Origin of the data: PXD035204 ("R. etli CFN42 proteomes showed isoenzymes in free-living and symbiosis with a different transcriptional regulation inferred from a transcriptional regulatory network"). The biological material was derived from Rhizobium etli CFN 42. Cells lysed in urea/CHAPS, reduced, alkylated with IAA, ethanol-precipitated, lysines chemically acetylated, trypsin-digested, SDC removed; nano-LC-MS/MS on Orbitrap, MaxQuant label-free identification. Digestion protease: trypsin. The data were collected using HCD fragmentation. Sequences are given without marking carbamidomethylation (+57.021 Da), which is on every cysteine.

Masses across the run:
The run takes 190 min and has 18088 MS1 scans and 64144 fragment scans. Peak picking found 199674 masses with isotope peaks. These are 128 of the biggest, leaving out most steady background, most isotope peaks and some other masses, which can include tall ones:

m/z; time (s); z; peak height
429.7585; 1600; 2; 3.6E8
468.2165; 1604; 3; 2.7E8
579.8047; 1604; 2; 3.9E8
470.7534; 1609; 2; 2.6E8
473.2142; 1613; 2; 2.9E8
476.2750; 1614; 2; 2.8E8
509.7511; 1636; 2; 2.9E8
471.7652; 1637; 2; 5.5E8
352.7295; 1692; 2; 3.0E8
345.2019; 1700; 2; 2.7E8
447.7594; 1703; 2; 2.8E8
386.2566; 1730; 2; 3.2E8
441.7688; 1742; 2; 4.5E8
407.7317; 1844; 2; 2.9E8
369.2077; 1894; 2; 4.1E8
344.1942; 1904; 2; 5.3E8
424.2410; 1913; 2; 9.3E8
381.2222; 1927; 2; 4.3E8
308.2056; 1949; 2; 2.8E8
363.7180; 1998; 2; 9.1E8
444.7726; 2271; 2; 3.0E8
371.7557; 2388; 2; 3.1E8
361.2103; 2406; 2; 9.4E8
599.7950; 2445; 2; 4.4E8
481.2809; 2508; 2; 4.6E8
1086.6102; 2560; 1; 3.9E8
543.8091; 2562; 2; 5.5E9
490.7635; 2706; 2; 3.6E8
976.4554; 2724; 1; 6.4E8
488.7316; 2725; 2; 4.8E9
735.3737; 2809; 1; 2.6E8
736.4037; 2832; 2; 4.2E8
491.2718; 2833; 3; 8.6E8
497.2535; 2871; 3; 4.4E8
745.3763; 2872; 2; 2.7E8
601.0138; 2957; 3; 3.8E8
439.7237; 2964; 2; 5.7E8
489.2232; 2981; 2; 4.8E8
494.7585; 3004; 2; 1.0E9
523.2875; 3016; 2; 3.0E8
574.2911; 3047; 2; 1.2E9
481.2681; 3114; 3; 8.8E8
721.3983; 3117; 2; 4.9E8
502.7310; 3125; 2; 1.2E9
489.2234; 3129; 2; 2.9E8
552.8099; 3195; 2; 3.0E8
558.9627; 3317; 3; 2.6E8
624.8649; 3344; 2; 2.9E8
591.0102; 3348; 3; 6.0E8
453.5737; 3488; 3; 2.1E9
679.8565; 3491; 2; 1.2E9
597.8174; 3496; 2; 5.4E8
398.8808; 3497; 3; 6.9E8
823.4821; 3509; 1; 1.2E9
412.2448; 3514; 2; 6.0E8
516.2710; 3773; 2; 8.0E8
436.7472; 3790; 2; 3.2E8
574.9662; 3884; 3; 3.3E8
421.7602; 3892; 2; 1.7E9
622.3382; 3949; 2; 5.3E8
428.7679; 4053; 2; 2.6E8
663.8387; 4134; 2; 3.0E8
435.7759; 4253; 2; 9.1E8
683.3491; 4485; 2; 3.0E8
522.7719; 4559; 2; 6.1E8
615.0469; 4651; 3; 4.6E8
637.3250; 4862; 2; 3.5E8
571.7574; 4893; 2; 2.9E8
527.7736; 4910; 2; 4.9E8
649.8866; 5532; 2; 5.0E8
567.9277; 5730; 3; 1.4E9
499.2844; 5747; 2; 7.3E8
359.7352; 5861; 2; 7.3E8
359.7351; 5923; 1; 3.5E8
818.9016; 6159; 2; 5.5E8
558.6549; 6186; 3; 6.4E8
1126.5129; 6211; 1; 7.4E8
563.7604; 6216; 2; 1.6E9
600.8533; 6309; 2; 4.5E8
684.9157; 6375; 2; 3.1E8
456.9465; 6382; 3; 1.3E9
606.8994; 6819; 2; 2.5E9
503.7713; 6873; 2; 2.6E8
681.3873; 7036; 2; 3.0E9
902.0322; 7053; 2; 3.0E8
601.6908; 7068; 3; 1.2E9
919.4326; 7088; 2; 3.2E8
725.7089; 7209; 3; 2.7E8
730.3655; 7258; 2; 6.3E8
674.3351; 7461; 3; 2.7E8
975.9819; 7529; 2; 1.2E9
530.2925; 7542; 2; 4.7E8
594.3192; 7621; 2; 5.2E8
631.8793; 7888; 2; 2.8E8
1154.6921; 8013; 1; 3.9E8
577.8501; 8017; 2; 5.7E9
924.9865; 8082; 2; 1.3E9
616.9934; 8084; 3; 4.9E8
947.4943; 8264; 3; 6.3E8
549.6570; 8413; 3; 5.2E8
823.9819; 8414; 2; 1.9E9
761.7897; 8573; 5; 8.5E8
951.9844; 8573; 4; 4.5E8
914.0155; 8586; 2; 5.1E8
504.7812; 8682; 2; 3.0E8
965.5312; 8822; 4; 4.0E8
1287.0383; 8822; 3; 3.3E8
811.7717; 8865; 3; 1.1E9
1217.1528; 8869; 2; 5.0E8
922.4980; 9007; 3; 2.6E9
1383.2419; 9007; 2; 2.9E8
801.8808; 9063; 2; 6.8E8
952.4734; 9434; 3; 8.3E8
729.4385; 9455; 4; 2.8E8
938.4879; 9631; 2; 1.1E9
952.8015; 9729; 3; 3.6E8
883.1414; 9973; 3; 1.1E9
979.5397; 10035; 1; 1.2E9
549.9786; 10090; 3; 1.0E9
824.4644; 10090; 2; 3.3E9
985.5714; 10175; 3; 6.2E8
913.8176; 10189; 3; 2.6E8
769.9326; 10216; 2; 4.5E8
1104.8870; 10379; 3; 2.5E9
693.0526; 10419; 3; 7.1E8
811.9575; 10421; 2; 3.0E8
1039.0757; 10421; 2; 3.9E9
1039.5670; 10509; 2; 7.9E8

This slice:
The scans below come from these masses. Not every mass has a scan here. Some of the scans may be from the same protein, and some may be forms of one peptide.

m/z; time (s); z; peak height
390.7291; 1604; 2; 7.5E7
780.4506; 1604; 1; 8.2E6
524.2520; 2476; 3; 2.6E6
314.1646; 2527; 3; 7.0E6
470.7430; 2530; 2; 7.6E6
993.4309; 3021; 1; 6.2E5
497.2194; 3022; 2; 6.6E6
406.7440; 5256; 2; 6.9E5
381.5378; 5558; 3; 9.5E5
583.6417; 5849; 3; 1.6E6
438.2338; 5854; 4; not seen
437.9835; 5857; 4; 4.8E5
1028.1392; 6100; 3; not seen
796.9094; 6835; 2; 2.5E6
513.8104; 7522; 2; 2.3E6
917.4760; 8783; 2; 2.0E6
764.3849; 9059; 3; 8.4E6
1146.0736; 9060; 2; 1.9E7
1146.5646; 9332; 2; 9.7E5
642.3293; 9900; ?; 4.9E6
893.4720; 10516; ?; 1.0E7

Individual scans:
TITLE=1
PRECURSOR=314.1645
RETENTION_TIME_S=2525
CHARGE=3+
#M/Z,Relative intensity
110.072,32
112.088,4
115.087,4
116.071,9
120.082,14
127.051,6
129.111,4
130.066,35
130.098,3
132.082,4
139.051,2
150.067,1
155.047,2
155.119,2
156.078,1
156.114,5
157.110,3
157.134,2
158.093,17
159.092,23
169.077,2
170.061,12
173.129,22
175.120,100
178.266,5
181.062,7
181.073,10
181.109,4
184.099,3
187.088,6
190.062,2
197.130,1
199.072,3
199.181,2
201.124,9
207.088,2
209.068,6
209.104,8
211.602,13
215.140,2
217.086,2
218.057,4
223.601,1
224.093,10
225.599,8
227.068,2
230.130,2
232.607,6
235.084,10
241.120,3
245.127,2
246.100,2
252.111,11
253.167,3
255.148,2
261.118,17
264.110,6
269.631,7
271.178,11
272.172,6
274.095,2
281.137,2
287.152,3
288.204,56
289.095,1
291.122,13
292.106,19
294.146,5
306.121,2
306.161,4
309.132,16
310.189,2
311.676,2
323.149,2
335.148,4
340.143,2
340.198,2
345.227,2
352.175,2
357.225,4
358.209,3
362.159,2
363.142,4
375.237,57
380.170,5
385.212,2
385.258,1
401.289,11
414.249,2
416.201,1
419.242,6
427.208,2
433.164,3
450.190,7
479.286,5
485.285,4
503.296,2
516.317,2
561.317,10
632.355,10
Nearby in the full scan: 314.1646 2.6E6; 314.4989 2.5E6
Matched peaks:
ion	m/z
y1	175.120
y2	288.204
y3	375.237
y4	561.317
y5	632.355
y6++	385.212
b3	309.132
b4	380.170
y1-H2O	157.110
y1-NH3	158.093
y2-NH3	271.178
y3-H2O	357.225
y3-NH3	358.209
b2-NH3	155.047
b3-H2O	291.122
b3-NH3	292.106
b4-H2O	362.159
b4-NH3	363.142
a3	281.137
a4	352.175
internal SL-CO	173.129
internal HA-CO	181.109
internal SL	201.124
internal HA	209.104
internal NH	252.111
internal NHA	323.149
immonium H	110.072
immonium R-NH3	112.088
immonium W	159.092
Suggested sequence: GNHAWSLR - 0.99
Protein: Probable oxidoreductase (Aldo/keto reductase) protein (RHE_CH03774, Q2K3R3)

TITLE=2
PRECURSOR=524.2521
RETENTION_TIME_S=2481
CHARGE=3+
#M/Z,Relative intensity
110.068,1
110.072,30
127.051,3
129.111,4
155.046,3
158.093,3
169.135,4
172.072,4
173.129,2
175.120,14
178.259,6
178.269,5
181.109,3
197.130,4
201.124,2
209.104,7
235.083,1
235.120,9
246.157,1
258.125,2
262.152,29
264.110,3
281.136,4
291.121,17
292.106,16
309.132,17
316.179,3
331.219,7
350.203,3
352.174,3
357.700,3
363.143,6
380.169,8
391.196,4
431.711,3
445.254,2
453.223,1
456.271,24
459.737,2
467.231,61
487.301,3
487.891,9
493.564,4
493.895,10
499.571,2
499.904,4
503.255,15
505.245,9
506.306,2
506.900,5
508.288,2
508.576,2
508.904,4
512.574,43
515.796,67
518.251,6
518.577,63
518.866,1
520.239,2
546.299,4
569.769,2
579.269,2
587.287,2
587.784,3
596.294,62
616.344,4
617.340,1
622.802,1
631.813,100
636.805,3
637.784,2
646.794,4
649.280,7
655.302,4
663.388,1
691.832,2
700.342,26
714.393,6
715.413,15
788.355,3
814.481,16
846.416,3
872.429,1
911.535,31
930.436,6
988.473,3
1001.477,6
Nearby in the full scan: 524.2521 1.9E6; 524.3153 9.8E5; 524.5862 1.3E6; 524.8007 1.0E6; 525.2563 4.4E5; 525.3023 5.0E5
Compared with scan 1, this peptide measures about 630.26 Da heavier. Recurring here: scan 1's b3, b4 and y1. Shifted by that mass, divided by the ion's charge: scan 1's y6++ to 700.342 (y11++ here).
Matched peaks:
ion	m/z
y1	175.120
y2	262.152
y3	391.196
y4	520.239
y5	649.280
y7++	459.737
y8++	503.255
y9++	596.294
y10++	631.813
y11++	700.342
y11+++	467.231
y12+++	505.245
b2	172.072
b3	309.132
b4	380.169
b11++	655.302
y1-NH3	158.093
y6-NH3	788.355
y8-NH3	988.473
y9-H2O++	587.287
y9-NH3++	587.784
y10-H2O++	622.802
y11-NH3++	691.832
b2-NH3	155.046
b3-H2O	291.121
b3-NH3	292.106
b4-NH3	363.143
b8-NH3++	453.223
b11-NH3++	646.794
a3	281.136
a4	352.174
parent-H2O+++	518.251
parent-NH3+++	518.577
internal SL-CO	173.129
internal HA-CO	181.109
internal SL	201.124
internal HA	209.104
internal AW	258.125
immonium H	110.072
Suggested sequence: GNHAWSLREEESR - 0.99
Protein: Probable oxidoreductase (Aldo/keto reductase) protein (RHE_CH03774, Q2K3R3)

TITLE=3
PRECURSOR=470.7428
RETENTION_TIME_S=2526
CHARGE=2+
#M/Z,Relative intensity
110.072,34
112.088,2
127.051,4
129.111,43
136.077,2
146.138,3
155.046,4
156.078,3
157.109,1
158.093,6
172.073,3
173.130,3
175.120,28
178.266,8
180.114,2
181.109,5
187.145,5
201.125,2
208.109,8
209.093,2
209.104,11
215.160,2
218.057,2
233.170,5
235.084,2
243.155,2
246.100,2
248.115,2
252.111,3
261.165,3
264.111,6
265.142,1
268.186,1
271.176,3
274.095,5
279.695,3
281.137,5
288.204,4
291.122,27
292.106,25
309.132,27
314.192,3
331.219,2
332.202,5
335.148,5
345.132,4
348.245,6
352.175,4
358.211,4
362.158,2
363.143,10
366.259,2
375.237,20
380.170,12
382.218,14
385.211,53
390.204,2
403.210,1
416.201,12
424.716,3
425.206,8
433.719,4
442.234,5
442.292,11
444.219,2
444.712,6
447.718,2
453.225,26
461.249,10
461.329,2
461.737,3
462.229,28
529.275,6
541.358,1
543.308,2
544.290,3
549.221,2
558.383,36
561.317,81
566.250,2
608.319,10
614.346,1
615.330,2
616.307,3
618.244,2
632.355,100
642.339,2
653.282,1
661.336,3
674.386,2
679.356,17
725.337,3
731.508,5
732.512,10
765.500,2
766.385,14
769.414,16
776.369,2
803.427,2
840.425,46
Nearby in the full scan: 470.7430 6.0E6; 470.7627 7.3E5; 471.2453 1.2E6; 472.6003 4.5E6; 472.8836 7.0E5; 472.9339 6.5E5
The same neutral mass as scan 1, in a different charge state and at about the same time. Shared peaks include scan 1's b3, b4, y1, y2, y3, y4, y5 and y6++.
Matched peaks:
ion	m/z
y1	175.120
y2	288.204
y3	375.237
y4	561.317
y5	632.355
y6	769.414
y6++	385.211
y7++	442.234
b2	172.073
b3	309.132
b4	380.170
b5	566.250
b6	653.282
y1-H2O	157.109
y1-NH3	158.093
y2-NH3	271.176
y3-NH3	358.211
y4-H2O	543.308
y4-NH3	544.290
y5-H2O	614.346
y5-NH3	615.330
y7-NH3++	433.719
b2-NH3	155.046
b3-H2O	291.122
b3-NH3	292.106
b4-H2O	362.158
b4-NH3	363.143
b5-NH3	549.221
a3	281.137
a4	352.175
parent-H2O++	461.737
parent-NH3++	462.229
internal SL-CO	173.130
internal HA-CO	181.109
internal SL	201.125
internal HA	209.104
internal NH	252.111
immonium H	110.072
immonium R-NH3	112.088
Suggested sequence: GNHAWSLR - 0.99
Protein: Probable oxidoreductase (Aldo/keto reductase) protein (RHE_CH03774, Q2K3R3)

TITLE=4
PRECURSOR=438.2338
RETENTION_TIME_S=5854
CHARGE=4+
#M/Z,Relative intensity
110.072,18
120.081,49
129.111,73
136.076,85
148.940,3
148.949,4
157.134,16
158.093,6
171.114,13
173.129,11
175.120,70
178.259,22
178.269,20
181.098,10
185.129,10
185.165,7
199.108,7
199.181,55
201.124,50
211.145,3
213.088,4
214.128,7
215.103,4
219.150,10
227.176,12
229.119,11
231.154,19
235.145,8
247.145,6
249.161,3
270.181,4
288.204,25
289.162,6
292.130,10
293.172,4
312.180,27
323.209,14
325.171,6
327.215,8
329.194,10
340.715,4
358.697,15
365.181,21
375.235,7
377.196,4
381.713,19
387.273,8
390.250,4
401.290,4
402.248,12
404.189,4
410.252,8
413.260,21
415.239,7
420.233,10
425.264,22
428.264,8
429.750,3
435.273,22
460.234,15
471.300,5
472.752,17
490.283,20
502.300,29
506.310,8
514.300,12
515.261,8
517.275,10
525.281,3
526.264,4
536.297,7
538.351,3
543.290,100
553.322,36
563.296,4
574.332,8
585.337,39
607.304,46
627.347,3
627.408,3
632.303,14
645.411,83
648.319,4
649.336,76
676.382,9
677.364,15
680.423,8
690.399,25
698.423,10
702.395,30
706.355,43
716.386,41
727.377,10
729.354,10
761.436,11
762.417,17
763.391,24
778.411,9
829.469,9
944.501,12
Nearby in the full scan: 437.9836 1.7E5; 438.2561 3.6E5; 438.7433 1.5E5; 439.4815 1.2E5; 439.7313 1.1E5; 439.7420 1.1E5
Matched peaks:
ion	m/z
y1	175.120
y2	312.180
y3	425.264
y4	553.322
y5	716.386
y5++	358.697
y6	829.469
y6++	415.239
y7	944.501
y7++	472.752
b3	327.215
b4	428.264
b5	543.290
b6	706.355
b9++	517.275
y1-NH3	158.093
y4-NH3	536.297
b4-H2O	410.252
b5-H2O	525.281
b5-NH3	526.264
immonium H	110.072
immonium Y	136.076
Suggested sequence: RLGTDYVDLYQIHR isolated at M+1 - 0.99
Protein: Probable oxidoreductase (Aldo/keto reductase) protein (RHE_CH03774, Q2K3R3)

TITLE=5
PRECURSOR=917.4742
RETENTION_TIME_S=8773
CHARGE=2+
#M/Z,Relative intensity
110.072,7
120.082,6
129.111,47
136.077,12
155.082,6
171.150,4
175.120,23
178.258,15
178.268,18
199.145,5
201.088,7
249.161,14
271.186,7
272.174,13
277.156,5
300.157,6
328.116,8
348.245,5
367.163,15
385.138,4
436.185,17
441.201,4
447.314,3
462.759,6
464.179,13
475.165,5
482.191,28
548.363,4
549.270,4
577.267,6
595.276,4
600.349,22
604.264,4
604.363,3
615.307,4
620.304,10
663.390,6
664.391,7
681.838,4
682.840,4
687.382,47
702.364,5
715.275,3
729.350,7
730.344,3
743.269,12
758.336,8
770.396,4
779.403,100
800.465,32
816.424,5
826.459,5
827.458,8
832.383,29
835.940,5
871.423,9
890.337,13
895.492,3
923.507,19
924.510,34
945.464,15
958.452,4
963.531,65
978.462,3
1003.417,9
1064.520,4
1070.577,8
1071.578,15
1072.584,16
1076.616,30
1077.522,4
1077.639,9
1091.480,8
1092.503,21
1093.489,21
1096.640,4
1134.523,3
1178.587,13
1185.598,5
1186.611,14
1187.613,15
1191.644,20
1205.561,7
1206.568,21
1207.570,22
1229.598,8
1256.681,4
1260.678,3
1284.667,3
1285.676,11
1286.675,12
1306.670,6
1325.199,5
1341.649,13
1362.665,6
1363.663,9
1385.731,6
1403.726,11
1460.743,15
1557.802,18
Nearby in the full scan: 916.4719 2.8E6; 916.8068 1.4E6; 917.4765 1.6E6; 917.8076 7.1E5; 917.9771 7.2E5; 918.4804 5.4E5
Matched peaks:
ion	m/z
y1	175.120
y5	600.349
y6	687.382
y7	800.465
y8	963.531
y9	1076.616
y10	1191.644
y11	1306.670
y12	1403.726
y12++	702.364
y13	1460.743
y14	1557.802
y14++	779.403
y15++	835.940
b2	277.156
b7	758.336
b8	871.423
y14-H2O++	770.396
a2	249.161
a7	730.344
internal PDD	328.116
internal PGPD	367.163
internal GPDD	385.138
internal PDDI	441.201
internal PGPDD	482.191
internal PGPDDI	595.276
internal PDDIY	604.264
immonium Y	136.077
Suggested sequence: YLPGPDDIYISPSQIR - 0.99
Protein: Transcription termination factor Rho (rho, Q2K2R9)

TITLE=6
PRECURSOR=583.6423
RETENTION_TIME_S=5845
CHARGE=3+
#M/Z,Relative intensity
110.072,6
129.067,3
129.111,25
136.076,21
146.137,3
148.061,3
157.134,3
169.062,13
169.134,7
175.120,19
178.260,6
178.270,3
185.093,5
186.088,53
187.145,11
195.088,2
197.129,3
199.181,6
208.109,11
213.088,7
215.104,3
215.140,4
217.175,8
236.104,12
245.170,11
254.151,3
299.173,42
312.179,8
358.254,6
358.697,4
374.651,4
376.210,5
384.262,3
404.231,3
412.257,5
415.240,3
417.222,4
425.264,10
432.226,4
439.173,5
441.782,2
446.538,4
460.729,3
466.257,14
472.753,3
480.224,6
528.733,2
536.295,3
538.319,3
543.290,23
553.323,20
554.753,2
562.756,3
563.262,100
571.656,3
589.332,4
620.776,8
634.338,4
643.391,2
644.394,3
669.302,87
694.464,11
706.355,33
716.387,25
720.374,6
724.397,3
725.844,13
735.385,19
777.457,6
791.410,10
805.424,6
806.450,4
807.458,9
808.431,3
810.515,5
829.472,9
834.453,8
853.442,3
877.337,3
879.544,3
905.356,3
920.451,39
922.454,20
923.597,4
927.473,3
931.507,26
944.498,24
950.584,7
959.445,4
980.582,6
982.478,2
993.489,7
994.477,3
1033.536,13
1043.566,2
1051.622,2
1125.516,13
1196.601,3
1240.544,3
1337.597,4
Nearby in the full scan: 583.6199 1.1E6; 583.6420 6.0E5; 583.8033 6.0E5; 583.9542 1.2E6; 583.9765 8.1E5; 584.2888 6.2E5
Matched peaks:
ion	m/z
y1	175.120
y2	312.179
y3	425.264
y4	553.323
y5	716.387
y5++	358.697
y6	829.472
y6++	415.240
y7	944.498
y7++	472.753
y8	1043.566
b5	543.290
b6	706.355
b7	805.424
b8	920.451
b8++	460.729
b9	1033.536
b10	1196.601
y4-NH3	536.295
y7-NH3	927.473
immonium H	110.072
immonium Y	136.076
Suggested sequence: RLGTDYVDLYQIHR - 0.99
Protein: Probable oxidoreductase (Aldo/keto reductase) protein (RHE_CH03774, Q2K3R3)

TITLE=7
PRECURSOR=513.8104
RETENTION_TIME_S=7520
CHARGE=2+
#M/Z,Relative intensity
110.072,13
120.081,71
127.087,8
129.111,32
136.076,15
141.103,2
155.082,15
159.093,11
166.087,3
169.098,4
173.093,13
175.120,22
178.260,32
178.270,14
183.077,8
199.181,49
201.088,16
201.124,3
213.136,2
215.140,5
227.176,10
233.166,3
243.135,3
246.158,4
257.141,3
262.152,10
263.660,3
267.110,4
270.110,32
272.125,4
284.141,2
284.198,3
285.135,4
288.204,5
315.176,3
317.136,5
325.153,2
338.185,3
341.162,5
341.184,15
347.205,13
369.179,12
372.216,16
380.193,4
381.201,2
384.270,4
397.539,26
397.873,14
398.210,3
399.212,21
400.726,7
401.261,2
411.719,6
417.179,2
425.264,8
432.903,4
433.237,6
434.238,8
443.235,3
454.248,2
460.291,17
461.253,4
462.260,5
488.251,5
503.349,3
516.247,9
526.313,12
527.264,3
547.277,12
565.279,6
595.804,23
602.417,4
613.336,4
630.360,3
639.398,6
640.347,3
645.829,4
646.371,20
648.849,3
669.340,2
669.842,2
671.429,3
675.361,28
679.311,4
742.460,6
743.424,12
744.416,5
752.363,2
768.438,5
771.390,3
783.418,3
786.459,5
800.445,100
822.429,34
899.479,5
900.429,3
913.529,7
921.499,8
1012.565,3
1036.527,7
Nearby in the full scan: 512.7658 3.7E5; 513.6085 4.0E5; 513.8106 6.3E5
Matched peaks:
ion	m/z
y1	175.120
y2	246.158
y3	347.205
y4	460.291
y5	646.371
y6	743.424
y6++	372.216
y7	800.445
y7++	400.726
y8	913.529
b2	227.176
b3	284.198
y5-NH3++	315.176
y7-NH3	783.418
a2	199.181
internal GPW	341.162
internal IGPW	454.248
immonium W	159.093
Suggested sequence: LIGPWLTAR - 0.99
Protein: Hypothetical conserved protein (RHE_PE00169, Q2K0G1)
Probably co-isolated: LEHFIMELTHLR, 3+, precursor 513.61. Ions: b2 243.135, y2 288.204, b3 380.193, y3 425.264, y4 526.313, b4 527.264, y5 639.398, b5 640.347, y6 768.438, b6 771.390, y7 899.479, b7 900.429, y8 1012.565

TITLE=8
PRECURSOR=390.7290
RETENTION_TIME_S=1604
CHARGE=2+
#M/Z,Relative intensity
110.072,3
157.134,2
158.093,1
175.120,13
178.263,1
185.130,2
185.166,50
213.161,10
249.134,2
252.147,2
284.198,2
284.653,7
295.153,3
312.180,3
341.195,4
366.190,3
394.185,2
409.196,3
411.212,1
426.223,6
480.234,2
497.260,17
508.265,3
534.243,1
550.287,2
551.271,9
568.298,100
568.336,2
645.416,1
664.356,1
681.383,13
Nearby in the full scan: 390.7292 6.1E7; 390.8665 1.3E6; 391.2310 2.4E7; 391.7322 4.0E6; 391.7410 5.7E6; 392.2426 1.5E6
Matched peaks:
ion	m/z
y1	175.120
y2	312.180
y3	426.223
y4	497.260
y4++	249.134
y5	568.298
y5++	284.653
y6	681.383
y6++	341.195
b2	213.161
b3	284.198
y1-NH3	158.093
y2-NH3	295.153
y3-NH3	409.196
y4-NH3	480.234
y5-NH3	551.271
y6-NH3	664.356
a2	185.166
internal IA-CO	157.134
internal IA	185.130
internal AANH	394.185
immonium H	110.072
Suggested sequence: VIAANHR - 0.99
Protein: ATP synthase subunit delta (atpH, Q2K3G7)

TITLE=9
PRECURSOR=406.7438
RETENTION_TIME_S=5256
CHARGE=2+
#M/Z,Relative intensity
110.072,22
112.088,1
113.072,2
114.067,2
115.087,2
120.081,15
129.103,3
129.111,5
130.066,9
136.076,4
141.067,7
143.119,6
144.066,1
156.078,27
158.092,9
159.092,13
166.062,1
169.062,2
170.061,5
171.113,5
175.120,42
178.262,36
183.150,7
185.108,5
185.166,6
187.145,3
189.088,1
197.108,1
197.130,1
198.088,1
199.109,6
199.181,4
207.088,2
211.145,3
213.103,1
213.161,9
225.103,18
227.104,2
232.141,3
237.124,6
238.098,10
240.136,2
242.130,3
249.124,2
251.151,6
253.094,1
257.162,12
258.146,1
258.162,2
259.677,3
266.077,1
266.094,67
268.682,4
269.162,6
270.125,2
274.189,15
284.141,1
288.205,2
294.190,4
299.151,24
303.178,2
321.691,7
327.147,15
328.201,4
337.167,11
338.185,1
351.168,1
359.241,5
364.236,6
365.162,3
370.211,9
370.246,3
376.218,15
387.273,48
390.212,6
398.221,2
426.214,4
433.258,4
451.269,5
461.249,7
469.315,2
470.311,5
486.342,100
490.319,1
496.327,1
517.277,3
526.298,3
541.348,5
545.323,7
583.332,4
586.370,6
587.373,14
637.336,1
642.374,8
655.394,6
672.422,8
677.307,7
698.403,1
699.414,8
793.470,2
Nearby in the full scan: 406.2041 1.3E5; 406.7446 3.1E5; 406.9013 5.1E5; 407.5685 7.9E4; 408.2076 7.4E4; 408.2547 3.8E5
Matched peaks:
ion	m/z
y1	175.120
y2	288.205
y3	359.241
y4	545.323
y5	642.374
y5++	321.691
b2	171.113
y1-NH3	158.092
a2	143.119
immonium R-NH3	112.088
immonium W	159.092
Suggested sequence: VAPWALR - 0.70; alternatively none of these - 0.30
Protein: HTH-type transcriptional regulator TtuA (RHE_PF00476, Q2JYH0), if the peptide is right

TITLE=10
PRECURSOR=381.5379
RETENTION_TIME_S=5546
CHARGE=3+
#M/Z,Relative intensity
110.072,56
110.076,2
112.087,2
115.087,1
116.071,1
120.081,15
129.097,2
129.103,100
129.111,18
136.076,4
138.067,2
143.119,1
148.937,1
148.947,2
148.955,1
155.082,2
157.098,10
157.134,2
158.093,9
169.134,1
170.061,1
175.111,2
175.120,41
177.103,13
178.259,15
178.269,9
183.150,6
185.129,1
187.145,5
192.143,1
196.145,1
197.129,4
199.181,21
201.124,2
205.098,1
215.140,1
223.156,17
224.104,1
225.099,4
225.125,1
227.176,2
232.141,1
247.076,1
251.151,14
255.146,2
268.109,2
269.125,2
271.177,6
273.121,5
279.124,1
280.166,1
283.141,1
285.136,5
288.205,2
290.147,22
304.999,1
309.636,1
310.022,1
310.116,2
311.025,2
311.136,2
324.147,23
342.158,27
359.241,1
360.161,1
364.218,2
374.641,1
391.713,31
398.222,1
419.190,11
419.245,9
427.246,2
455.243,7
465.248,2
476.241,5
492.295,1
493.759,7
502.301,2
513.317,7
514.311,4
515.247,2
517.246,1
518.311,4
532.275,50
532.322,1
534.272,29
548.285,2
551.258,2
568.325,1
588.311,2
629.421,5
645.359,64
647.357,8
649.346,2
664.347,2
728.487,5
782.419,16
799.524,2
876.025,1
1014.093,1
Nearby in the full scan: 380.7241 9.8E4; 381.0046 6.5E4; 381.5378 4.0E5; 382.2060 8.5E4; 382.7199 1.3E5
Matched peaks:
ion	m/z
y1	175.120
y2	290.147
y3	419.190
y4	532.275
y5	645.359
y6	782.419
y6++	391.713
y7++	465.248
y8++	493.759
b2	157.098
y1-NH3	158.093
y2-NH3	273.121
y4-NH3	515.247
a2	129.103
internal GF-CO	177.103
internal LL-CO	199.181
internal GF	205.098
internal HL-CO	223.156
internal LL	227.176
internal HL	251.151
internal FH	285.136
internal GFH	342.158
internal FHL	398.222
internal GFHL	455.243
immonium H	110.072
immonium R-NH3	112.087
immonium F	120.081
Suggested sequence: GVGFHLLEDR - 0.99
Protein: Hypothetical conserved protein (RHE_PE00169, Q2K0G1)

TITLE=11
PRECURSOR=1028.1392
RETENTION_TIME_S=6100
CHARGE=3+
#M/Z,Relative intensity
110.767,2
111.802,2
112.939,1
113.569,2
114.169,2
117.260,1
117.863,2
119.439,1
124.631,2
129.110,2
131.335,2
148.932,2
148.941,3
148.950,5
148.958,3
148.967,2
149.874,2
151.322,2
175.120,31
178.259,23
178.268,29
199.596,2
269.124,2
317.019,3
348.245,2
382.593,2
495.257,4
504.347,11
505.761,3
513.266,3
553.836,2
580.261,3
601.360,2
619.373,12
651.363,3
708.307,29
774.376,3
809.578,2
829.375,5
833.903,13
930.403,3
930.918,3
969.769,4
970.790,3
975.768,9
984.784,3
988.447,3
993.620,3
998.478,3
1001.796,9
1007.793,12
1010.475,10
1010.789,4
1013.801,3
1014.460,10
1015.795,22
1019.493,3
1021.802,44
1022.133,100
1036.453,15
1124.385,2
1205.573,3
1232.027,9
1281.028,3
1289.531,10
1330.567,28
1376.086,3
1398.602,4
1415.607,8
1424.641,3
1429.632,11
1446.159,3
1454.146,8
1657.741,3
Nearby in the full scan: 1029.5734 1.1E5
Matched peaks: none made
Suggested sequence: unidentified

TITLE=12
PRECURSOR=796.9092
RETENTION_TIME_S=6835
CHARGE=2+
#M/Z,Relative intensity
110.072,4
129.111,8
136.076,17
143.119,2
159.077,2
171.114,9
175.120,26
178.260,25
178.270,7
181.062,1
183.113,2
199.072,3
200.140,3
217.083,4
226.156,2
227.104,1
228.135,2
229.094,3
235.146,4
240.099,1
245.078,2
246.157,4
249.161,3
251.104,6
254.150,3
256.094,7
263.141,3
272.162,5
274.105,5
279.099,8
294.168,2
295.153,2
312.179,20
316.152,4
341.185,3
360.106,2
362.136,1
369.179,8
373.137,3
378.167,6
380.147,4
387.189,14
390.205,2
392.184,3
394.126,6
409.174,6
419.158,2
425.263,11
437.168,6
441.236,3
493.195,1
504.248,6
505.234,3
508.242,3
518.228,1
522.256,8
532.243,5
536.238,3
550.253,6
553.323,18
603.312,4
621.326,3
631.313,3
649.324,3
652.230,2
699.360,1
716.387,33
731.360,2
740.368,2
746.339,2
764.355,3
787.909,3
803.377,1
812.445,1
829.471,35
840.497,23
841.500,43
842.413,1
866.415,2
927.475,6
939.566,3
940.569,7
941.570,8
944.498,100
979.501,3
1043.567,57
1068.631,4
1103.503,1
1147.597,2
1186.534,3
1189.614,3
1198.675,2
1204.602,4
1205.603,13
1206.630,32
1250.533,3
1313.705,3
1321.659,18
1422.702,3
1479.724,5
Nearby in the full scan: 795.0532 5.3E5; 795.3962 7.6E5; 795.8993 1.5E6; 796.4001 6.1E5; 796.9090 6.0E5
Compared with scan 6, this peptide measures about 156.10 Da lighter. Recurring here: that scan's y1, y2, y3, y4, y5, y6, y7 and y8. Shifted by that mass: that scan's b5 to 387.189 (b4 here), b6 to 550.253 (b5 here), b7 to 649.324 (b6 here), b8 to 764.355 (b7 here).
Matched peaks:
ion	m/z
y1	175.120
y2	312.179
y3	425.263
y4	553.323
y5	716.387
y6	829.471
y7	944.498
y8	1043.567
y9	1206.630
y10	1321.659
y11	1422.702
y12	1479.724
y12++	740.368
b2	171.114
b3	272.162
b4	387.189
b5	550.253
b6	649.324
b7	764.355
y2-H2O	294.168
y2-NH3	295.153
y5-NH3	699.360
y6-NH3	812.445
y7-NH3	927.475
y9-NH3	1189.614
y12-H2O++	731.360
b3-H2O	254.150
b4-H2O	369.179
b5-H2O	532.243
b6-H2O	631.313
b7-H2O	746.339
a2	143.119
a5	522.256
a6	621.326
parent-H2O++	787.909
internal GT	159.077
internal TD-H2O	199.072
internal TD	217.083
internal YV-CO	235.146
internal DY-CO	251.104
internal GTD-H2O	256.094
internal YV	263.141
internal GTD	274.105
internal DY	279.099
internal TDY-H2O	362.136
internal DYV	378.167
internal TDY	380.147
internal DLY	392.184
internal GTDY	437.168
internal DYVD	493.195
immonium H	110.072
immonium Y	136.076
Suggested sequence: LGTDYVDLYQIHR - 0.99
Protein: Probable oxidoreductase (Aldo/keto reductase) protein (RHE_CH03774, Q2K3R3)

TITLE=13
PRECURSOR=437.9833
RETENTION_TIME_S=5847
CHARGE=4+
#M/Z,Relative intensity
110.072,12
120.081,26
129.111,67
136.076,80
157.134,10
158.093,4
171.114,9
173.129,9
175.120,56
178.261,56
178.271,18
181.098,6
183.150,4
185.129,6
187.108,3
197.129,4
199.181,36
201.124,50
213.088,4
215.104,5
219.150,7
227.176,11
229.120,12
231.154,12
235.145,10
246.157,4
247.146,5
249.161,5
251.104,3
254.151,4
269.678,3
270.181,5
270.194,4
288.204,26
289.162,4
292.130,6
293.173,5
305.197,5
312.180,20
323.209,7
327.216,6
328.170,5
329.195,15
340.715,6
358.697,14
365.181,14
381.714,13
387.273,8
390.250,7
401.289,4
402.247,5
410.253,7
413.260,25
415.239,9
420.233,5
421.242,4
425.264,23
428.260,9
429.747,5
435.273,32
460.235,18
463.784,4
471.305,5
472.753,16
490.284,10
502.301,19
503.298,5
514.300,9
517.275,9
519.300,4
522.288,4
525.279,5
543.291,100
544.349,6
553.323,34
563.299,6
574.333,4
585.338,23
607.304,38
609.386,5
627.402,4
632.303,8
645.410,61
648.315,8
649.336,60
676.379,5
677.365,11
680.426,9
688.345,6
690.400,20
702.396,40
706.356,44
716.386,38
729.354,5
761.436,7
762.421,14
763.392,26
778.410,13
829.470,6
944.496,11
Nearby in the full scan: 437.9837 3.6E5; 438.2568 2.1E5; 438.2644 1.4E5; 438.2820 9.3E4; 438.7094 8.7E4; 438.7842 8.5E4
The same neutral mass as scan 6, at another charge and at about the same time. Recurring here: scan 6's y3, y4, y5, y5++, y6, y6++, y7 and y7++.
Matched peaks:
ion	m/z
y1	175.120
y2	312.180
y3	425.264
y4	553.323
y5	716.386
y5++	358.697
y6	829.470
y6++	415.239
y7	944.496
y7++	472.753
y8++	522.288
b2	270.194
b3	327.216
b4	428.260
b5	543.291
b6	706.356
b9++	517.275
y1-NH3	158.093
b4-H2O	410.253
b5-H2O	525.279
b6-H2O	688.345
immonium H	110.072
immonium Y	136.076
Suggested sequence: RLGTDYVDLYQIHR - 0.99
Protein: Probable oxidoreductase (Aldo/keto reductase) protein (RHE_CH03774, Q2K3R3)

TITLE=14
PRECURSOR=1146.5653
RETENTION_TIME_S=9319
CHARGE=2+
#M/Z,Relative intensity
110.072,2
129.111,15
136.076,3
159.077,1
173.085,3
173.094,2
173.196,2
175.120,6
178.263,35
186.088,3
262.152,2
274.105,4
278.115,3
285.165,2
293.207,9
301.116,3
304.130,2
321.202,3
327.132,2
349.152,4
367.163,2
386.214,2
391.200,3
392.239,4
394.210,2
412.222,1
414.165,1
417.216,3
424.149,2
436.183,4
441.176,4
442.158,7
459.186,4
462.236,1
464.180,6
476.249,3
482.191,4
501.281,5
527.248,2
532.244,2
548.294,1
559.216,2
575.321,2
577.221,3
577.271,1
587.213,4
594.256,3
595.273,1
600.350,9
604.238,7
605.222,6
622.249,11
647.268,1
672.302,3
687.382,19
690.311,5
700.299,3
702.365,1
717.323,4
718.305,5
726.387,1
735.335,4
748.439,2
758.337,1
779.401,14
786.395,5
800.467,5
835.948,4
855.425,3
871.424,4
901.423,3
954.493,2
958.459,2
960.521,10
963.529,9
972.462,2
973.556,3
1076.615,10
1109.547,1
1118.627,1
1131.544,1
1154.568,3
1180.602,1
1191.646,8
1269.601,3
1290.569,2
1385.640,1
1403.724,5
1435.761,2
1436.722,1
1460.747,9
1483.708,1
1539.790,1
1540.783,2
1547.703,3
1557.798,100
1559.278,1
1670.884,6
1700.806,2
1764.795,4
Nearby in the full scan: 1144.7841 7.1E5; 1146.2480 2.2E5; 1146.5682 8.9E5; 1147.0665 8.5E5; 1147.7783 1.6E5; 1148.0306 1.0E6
Compared with scan 5, this peptide measures about 458.18 Da heavier. The peaks in common include scan 5's y9, y10, y12, y12++, y13, y14, y14++ and y15++. Shifted by that mass: scan 5's b2 to 735.335 (b7 here).
Matched peaks:
ion	m/z
y1	175.120
y5	600.350
y6	687.382
y7	800.467
y8	963.529
y9	1076.615
y10	1191.646
y12	1403.724
y12++	702.365
y13	1460.747
y14	1557.798
y14++	779.401
y15	1670.884
y15++	835.948
b2	159.077
b3	274.105
b5	459.186
b6	622.249
b7	735.335
y14-H2O	1539.790
y14-NH3	1540.783
b4-H2O	327.132
b5-H2O	441.176
b5-NH3	442.158
b6-H2O	604.238
b6-NH3	605.222
b7-H2O	717.323
b7-NH3	718.305
a6	594.256
internal AN	186.088
internal NY	278.115
internal N[Deamidated]AN	301.116
internal ANY	349.152
internal PGPD	367.163
internal NYL	391.200
internal ANYL	462.236
internal N[Deamidated]ANY	464.180
internal PGPDD	482.191
internal PGPDDI	595.273
immonium Y	136.076
Suggested sequence: SAN[Deamidated]ANYLPGPDDIYISPSQIR - 0.98
Protein: Transcription termination factor Rho (rho, Q2K2R9)

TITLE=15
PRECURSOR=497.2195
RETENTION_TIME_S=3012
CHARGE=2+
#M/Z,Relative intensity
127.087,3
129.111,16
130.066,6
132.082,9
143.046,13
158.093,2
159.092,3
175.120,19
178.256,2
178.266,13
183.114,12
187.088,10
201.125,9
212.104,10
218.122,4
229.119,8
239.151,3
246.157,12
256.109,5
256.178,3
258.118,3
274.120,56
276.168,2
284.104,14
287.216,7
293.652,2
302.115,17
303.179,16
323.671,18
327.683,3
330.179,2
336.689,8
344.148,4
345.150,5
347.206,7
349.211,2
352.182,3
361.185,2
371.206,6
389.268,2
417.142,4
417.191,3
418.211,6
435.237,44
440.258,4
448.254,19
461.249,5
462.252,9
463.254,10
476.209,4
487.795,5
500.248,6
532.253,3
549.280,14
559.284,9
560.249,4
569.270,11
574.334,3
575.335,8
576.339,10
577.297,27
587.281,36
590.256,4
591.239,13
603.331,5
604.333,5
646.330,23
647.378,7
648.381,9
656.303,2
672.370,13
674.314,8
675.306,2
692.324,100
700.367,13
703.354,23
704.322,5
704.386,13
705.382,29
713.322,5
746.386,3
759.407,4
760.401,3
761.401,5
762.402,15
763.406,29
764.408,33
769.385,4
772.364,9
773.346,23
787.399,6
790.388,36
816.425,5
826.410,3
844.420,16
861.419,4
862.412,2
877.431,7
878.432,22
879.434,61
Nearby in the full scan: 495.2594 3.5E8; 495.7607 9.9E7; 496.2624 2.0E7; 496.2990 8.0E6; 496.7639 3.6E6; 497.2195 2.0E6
Matched peaks:
ion	m/z
y1	175.120
y2	246.157
y3	347.206
y4	448.254
y5	577.297
y6	692.324
b2	302.115
b3	417.142
y1-NH3	158.093
y3-NH3	330.179
y5-H2O	559.284
y6-H2O	674.314
b2-H2O	284.104
a2	274.120
immonium W	159.092
Suggested sequence: DWDETTAR - 0.99
Protein: Probable oxidoreductase (Aldo/keto reductase) protein (RHE_CH03774, Q2K3R3)

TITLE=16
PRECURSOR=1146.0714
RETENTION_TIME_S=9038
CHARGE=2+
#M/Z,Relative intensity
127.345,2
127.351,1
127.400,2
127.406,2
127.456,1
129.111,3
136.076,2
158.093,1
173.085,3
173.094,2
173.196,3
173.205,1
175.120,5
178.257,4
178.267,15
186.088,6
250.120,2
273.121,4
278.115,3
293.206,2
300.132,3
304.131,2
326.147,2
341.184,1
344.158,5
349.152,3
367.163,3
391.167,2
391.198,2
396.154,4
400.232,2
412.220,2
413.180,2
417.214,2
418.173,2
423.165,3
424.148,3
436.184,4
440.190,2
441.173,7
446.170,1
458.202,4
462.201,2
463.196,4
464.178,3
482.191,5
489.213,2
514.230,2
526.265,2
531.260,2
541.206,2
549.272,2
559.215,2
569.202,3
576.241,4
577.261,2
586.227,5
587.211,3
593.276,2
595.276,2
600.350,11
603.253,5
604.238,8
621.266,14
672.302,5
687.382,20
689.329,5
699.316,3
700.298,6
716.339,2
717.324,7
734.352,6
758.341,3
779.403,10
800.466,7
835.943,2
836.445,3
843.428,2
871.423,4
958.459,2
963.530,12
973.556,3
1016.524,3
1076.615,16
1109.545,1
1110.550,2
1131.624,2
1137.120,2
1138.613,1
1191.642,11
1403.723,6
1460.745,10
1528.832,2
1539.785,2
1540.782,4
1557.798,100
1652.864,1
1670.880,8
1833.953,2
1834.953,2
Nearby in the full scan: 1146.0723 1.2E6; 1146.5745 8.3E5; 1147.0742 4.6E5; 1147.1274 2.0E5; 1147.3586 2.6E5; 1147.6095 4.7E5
Relative to scan 14, the neutral mass is about 0.99 Da lighter. Shared peaks include scan 14's y9, y10, y12, y13, y14, y14++, y15 and y15++. Moved by the same mass: scan 14's b3 to 273.121, b5 to 458.202, b6 to 621.266, b7 to 734.352.
Matched peaks:
ion	m/z
y1	175.120
y5	600.350
y6	687.382
y7	800.466
y8	963.530
y9	1076.615
y10	1191.642
y12	1403.723
y13	1460.745
y14	1557.798
y14++	779.403
y15	1670.880
y15++	835.943
y16	1833.953
b3	273.121
b4	344.158
b5	458.202
b6	621.266
b7	734.352
y1-NH3	158.093
y14-H2O	1539.785
y14-NH3	1540.782
y15-H2O	1652.864
b4-H2O	326.147
b5-H2O	440.190
b5-NH3	441.173
b6-H2O	603.253
b6-NH3	604.238
b7-H2O	716.339
b7-NH3	717.324
internal AN	186.088
internal NY-CO	250.120
internal NY	278.115
internal NAN	300.132
internal ANY	349.152
internal PGPD	367.163
internal NYL	391.198
internal NANY	463.196
internal PGPDD	482.191
internal PGPDDI	595.276
immonium Y	136.076
y15++ M+1	836.445
y16 M+1	1834.953
Suggested sequence: SANANYLPGPDDIYISPSQIR - 0.99
Protein: Transcription termination factor Rho (rho, Q2K2R9)

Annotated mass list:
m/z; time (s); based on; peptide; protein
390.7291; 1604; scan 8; VIAANHR; atpH
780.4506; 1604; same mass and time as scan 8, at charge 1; VIAANHR; atpH
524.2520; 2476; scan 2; GNHAWSLREEESR; Probable oxidoreductase (Aldo/keto reductase) protein (Q2K3R3)
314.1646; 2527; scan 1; GNHAWSLR; Probable oxidoreductase (Aldo/keto reductase) protein (Q2K3R3)
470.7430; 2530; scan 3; GNHAWSLR; Probable oxidoreductase (Aldo/keto reductase) protein (Q2K3R3)
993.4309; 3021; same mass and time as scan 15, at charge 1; DWDETTAR; Probable oxidoreductase (Aldo/keto reductase) protein (Q2K3R3)
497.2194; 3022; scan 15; DWDETTAR; Probable oxidoreductase (Aldo/keto reductase) protein (Q2K3R3)
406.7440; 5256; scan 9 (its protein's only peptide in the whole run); VAPWALR (uncertain); HTH-type transcriptional regulator TtuA (Q2JYH0), if the peptide is right (rests on one peptide)
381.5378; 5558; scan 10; GVGFHLLEDR; Hypothetical conserved protein (Q2K0G1)
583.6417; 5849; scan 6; RLGTDYVDLYQIHR; Probable oxidoreductase (Aldo/keto reductase) protein (Q2K3R3)
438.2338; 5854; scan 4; RLGTDYVDLYQIHR isolated at M+1; Probable oxidoreductase (Aldo/keto reductase) protein (Q2K3R3)
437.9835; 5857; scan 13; RLGTDYVDLYQIHR; Probable oxidoreductase (Aldo/keto reductase) protein (Q2K3R3)
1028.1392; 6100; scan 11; unassigned; -
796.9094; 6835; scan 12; LGTDYVDLYQIHR; Probable oxidoreductase (Aldo/keto reductase) protein (Q2K3R3)
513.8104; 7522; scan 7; LIGPWLTAR; Hypothetical conserved protein (Q2K0G1)
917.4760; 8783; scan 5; YLPGPDDIYISPSQIR; rho
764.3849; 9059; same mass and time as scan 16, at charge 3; SANANYLPGPDDIYISPSQIR; rho
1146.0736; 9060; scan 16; SANANYLPGPDDIYISPSQIR; rho
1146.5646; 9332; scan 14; SAN[Deamidated]ANYLPGPDDIYISPSQIR; rho
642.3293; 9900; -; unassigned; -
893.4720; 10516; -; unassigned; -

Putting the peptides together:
- Scans 1, 2, 3, 4, 6, 12, 13 and 15: 5 peptides of Probable oxidoreductase (Aldo/keto reductase) protein (RHE_CH03774, Q2K3R3). These scans cover residues 29-41, 117-130 and 224-231 of its 326 residues.
- Scans 5, 14 and 16: 2 peptides of Transcription termination factor Rho (rho, Q2K2R9). These scans cover residues 70-90 of its 421 residues.
- Scans 7 and 10: 2 peptides of Hypothetical conserved protein (RHE_PE00169, Q2K0G1). These scans cover residues 79-88 and 165-173 of its 207 residues.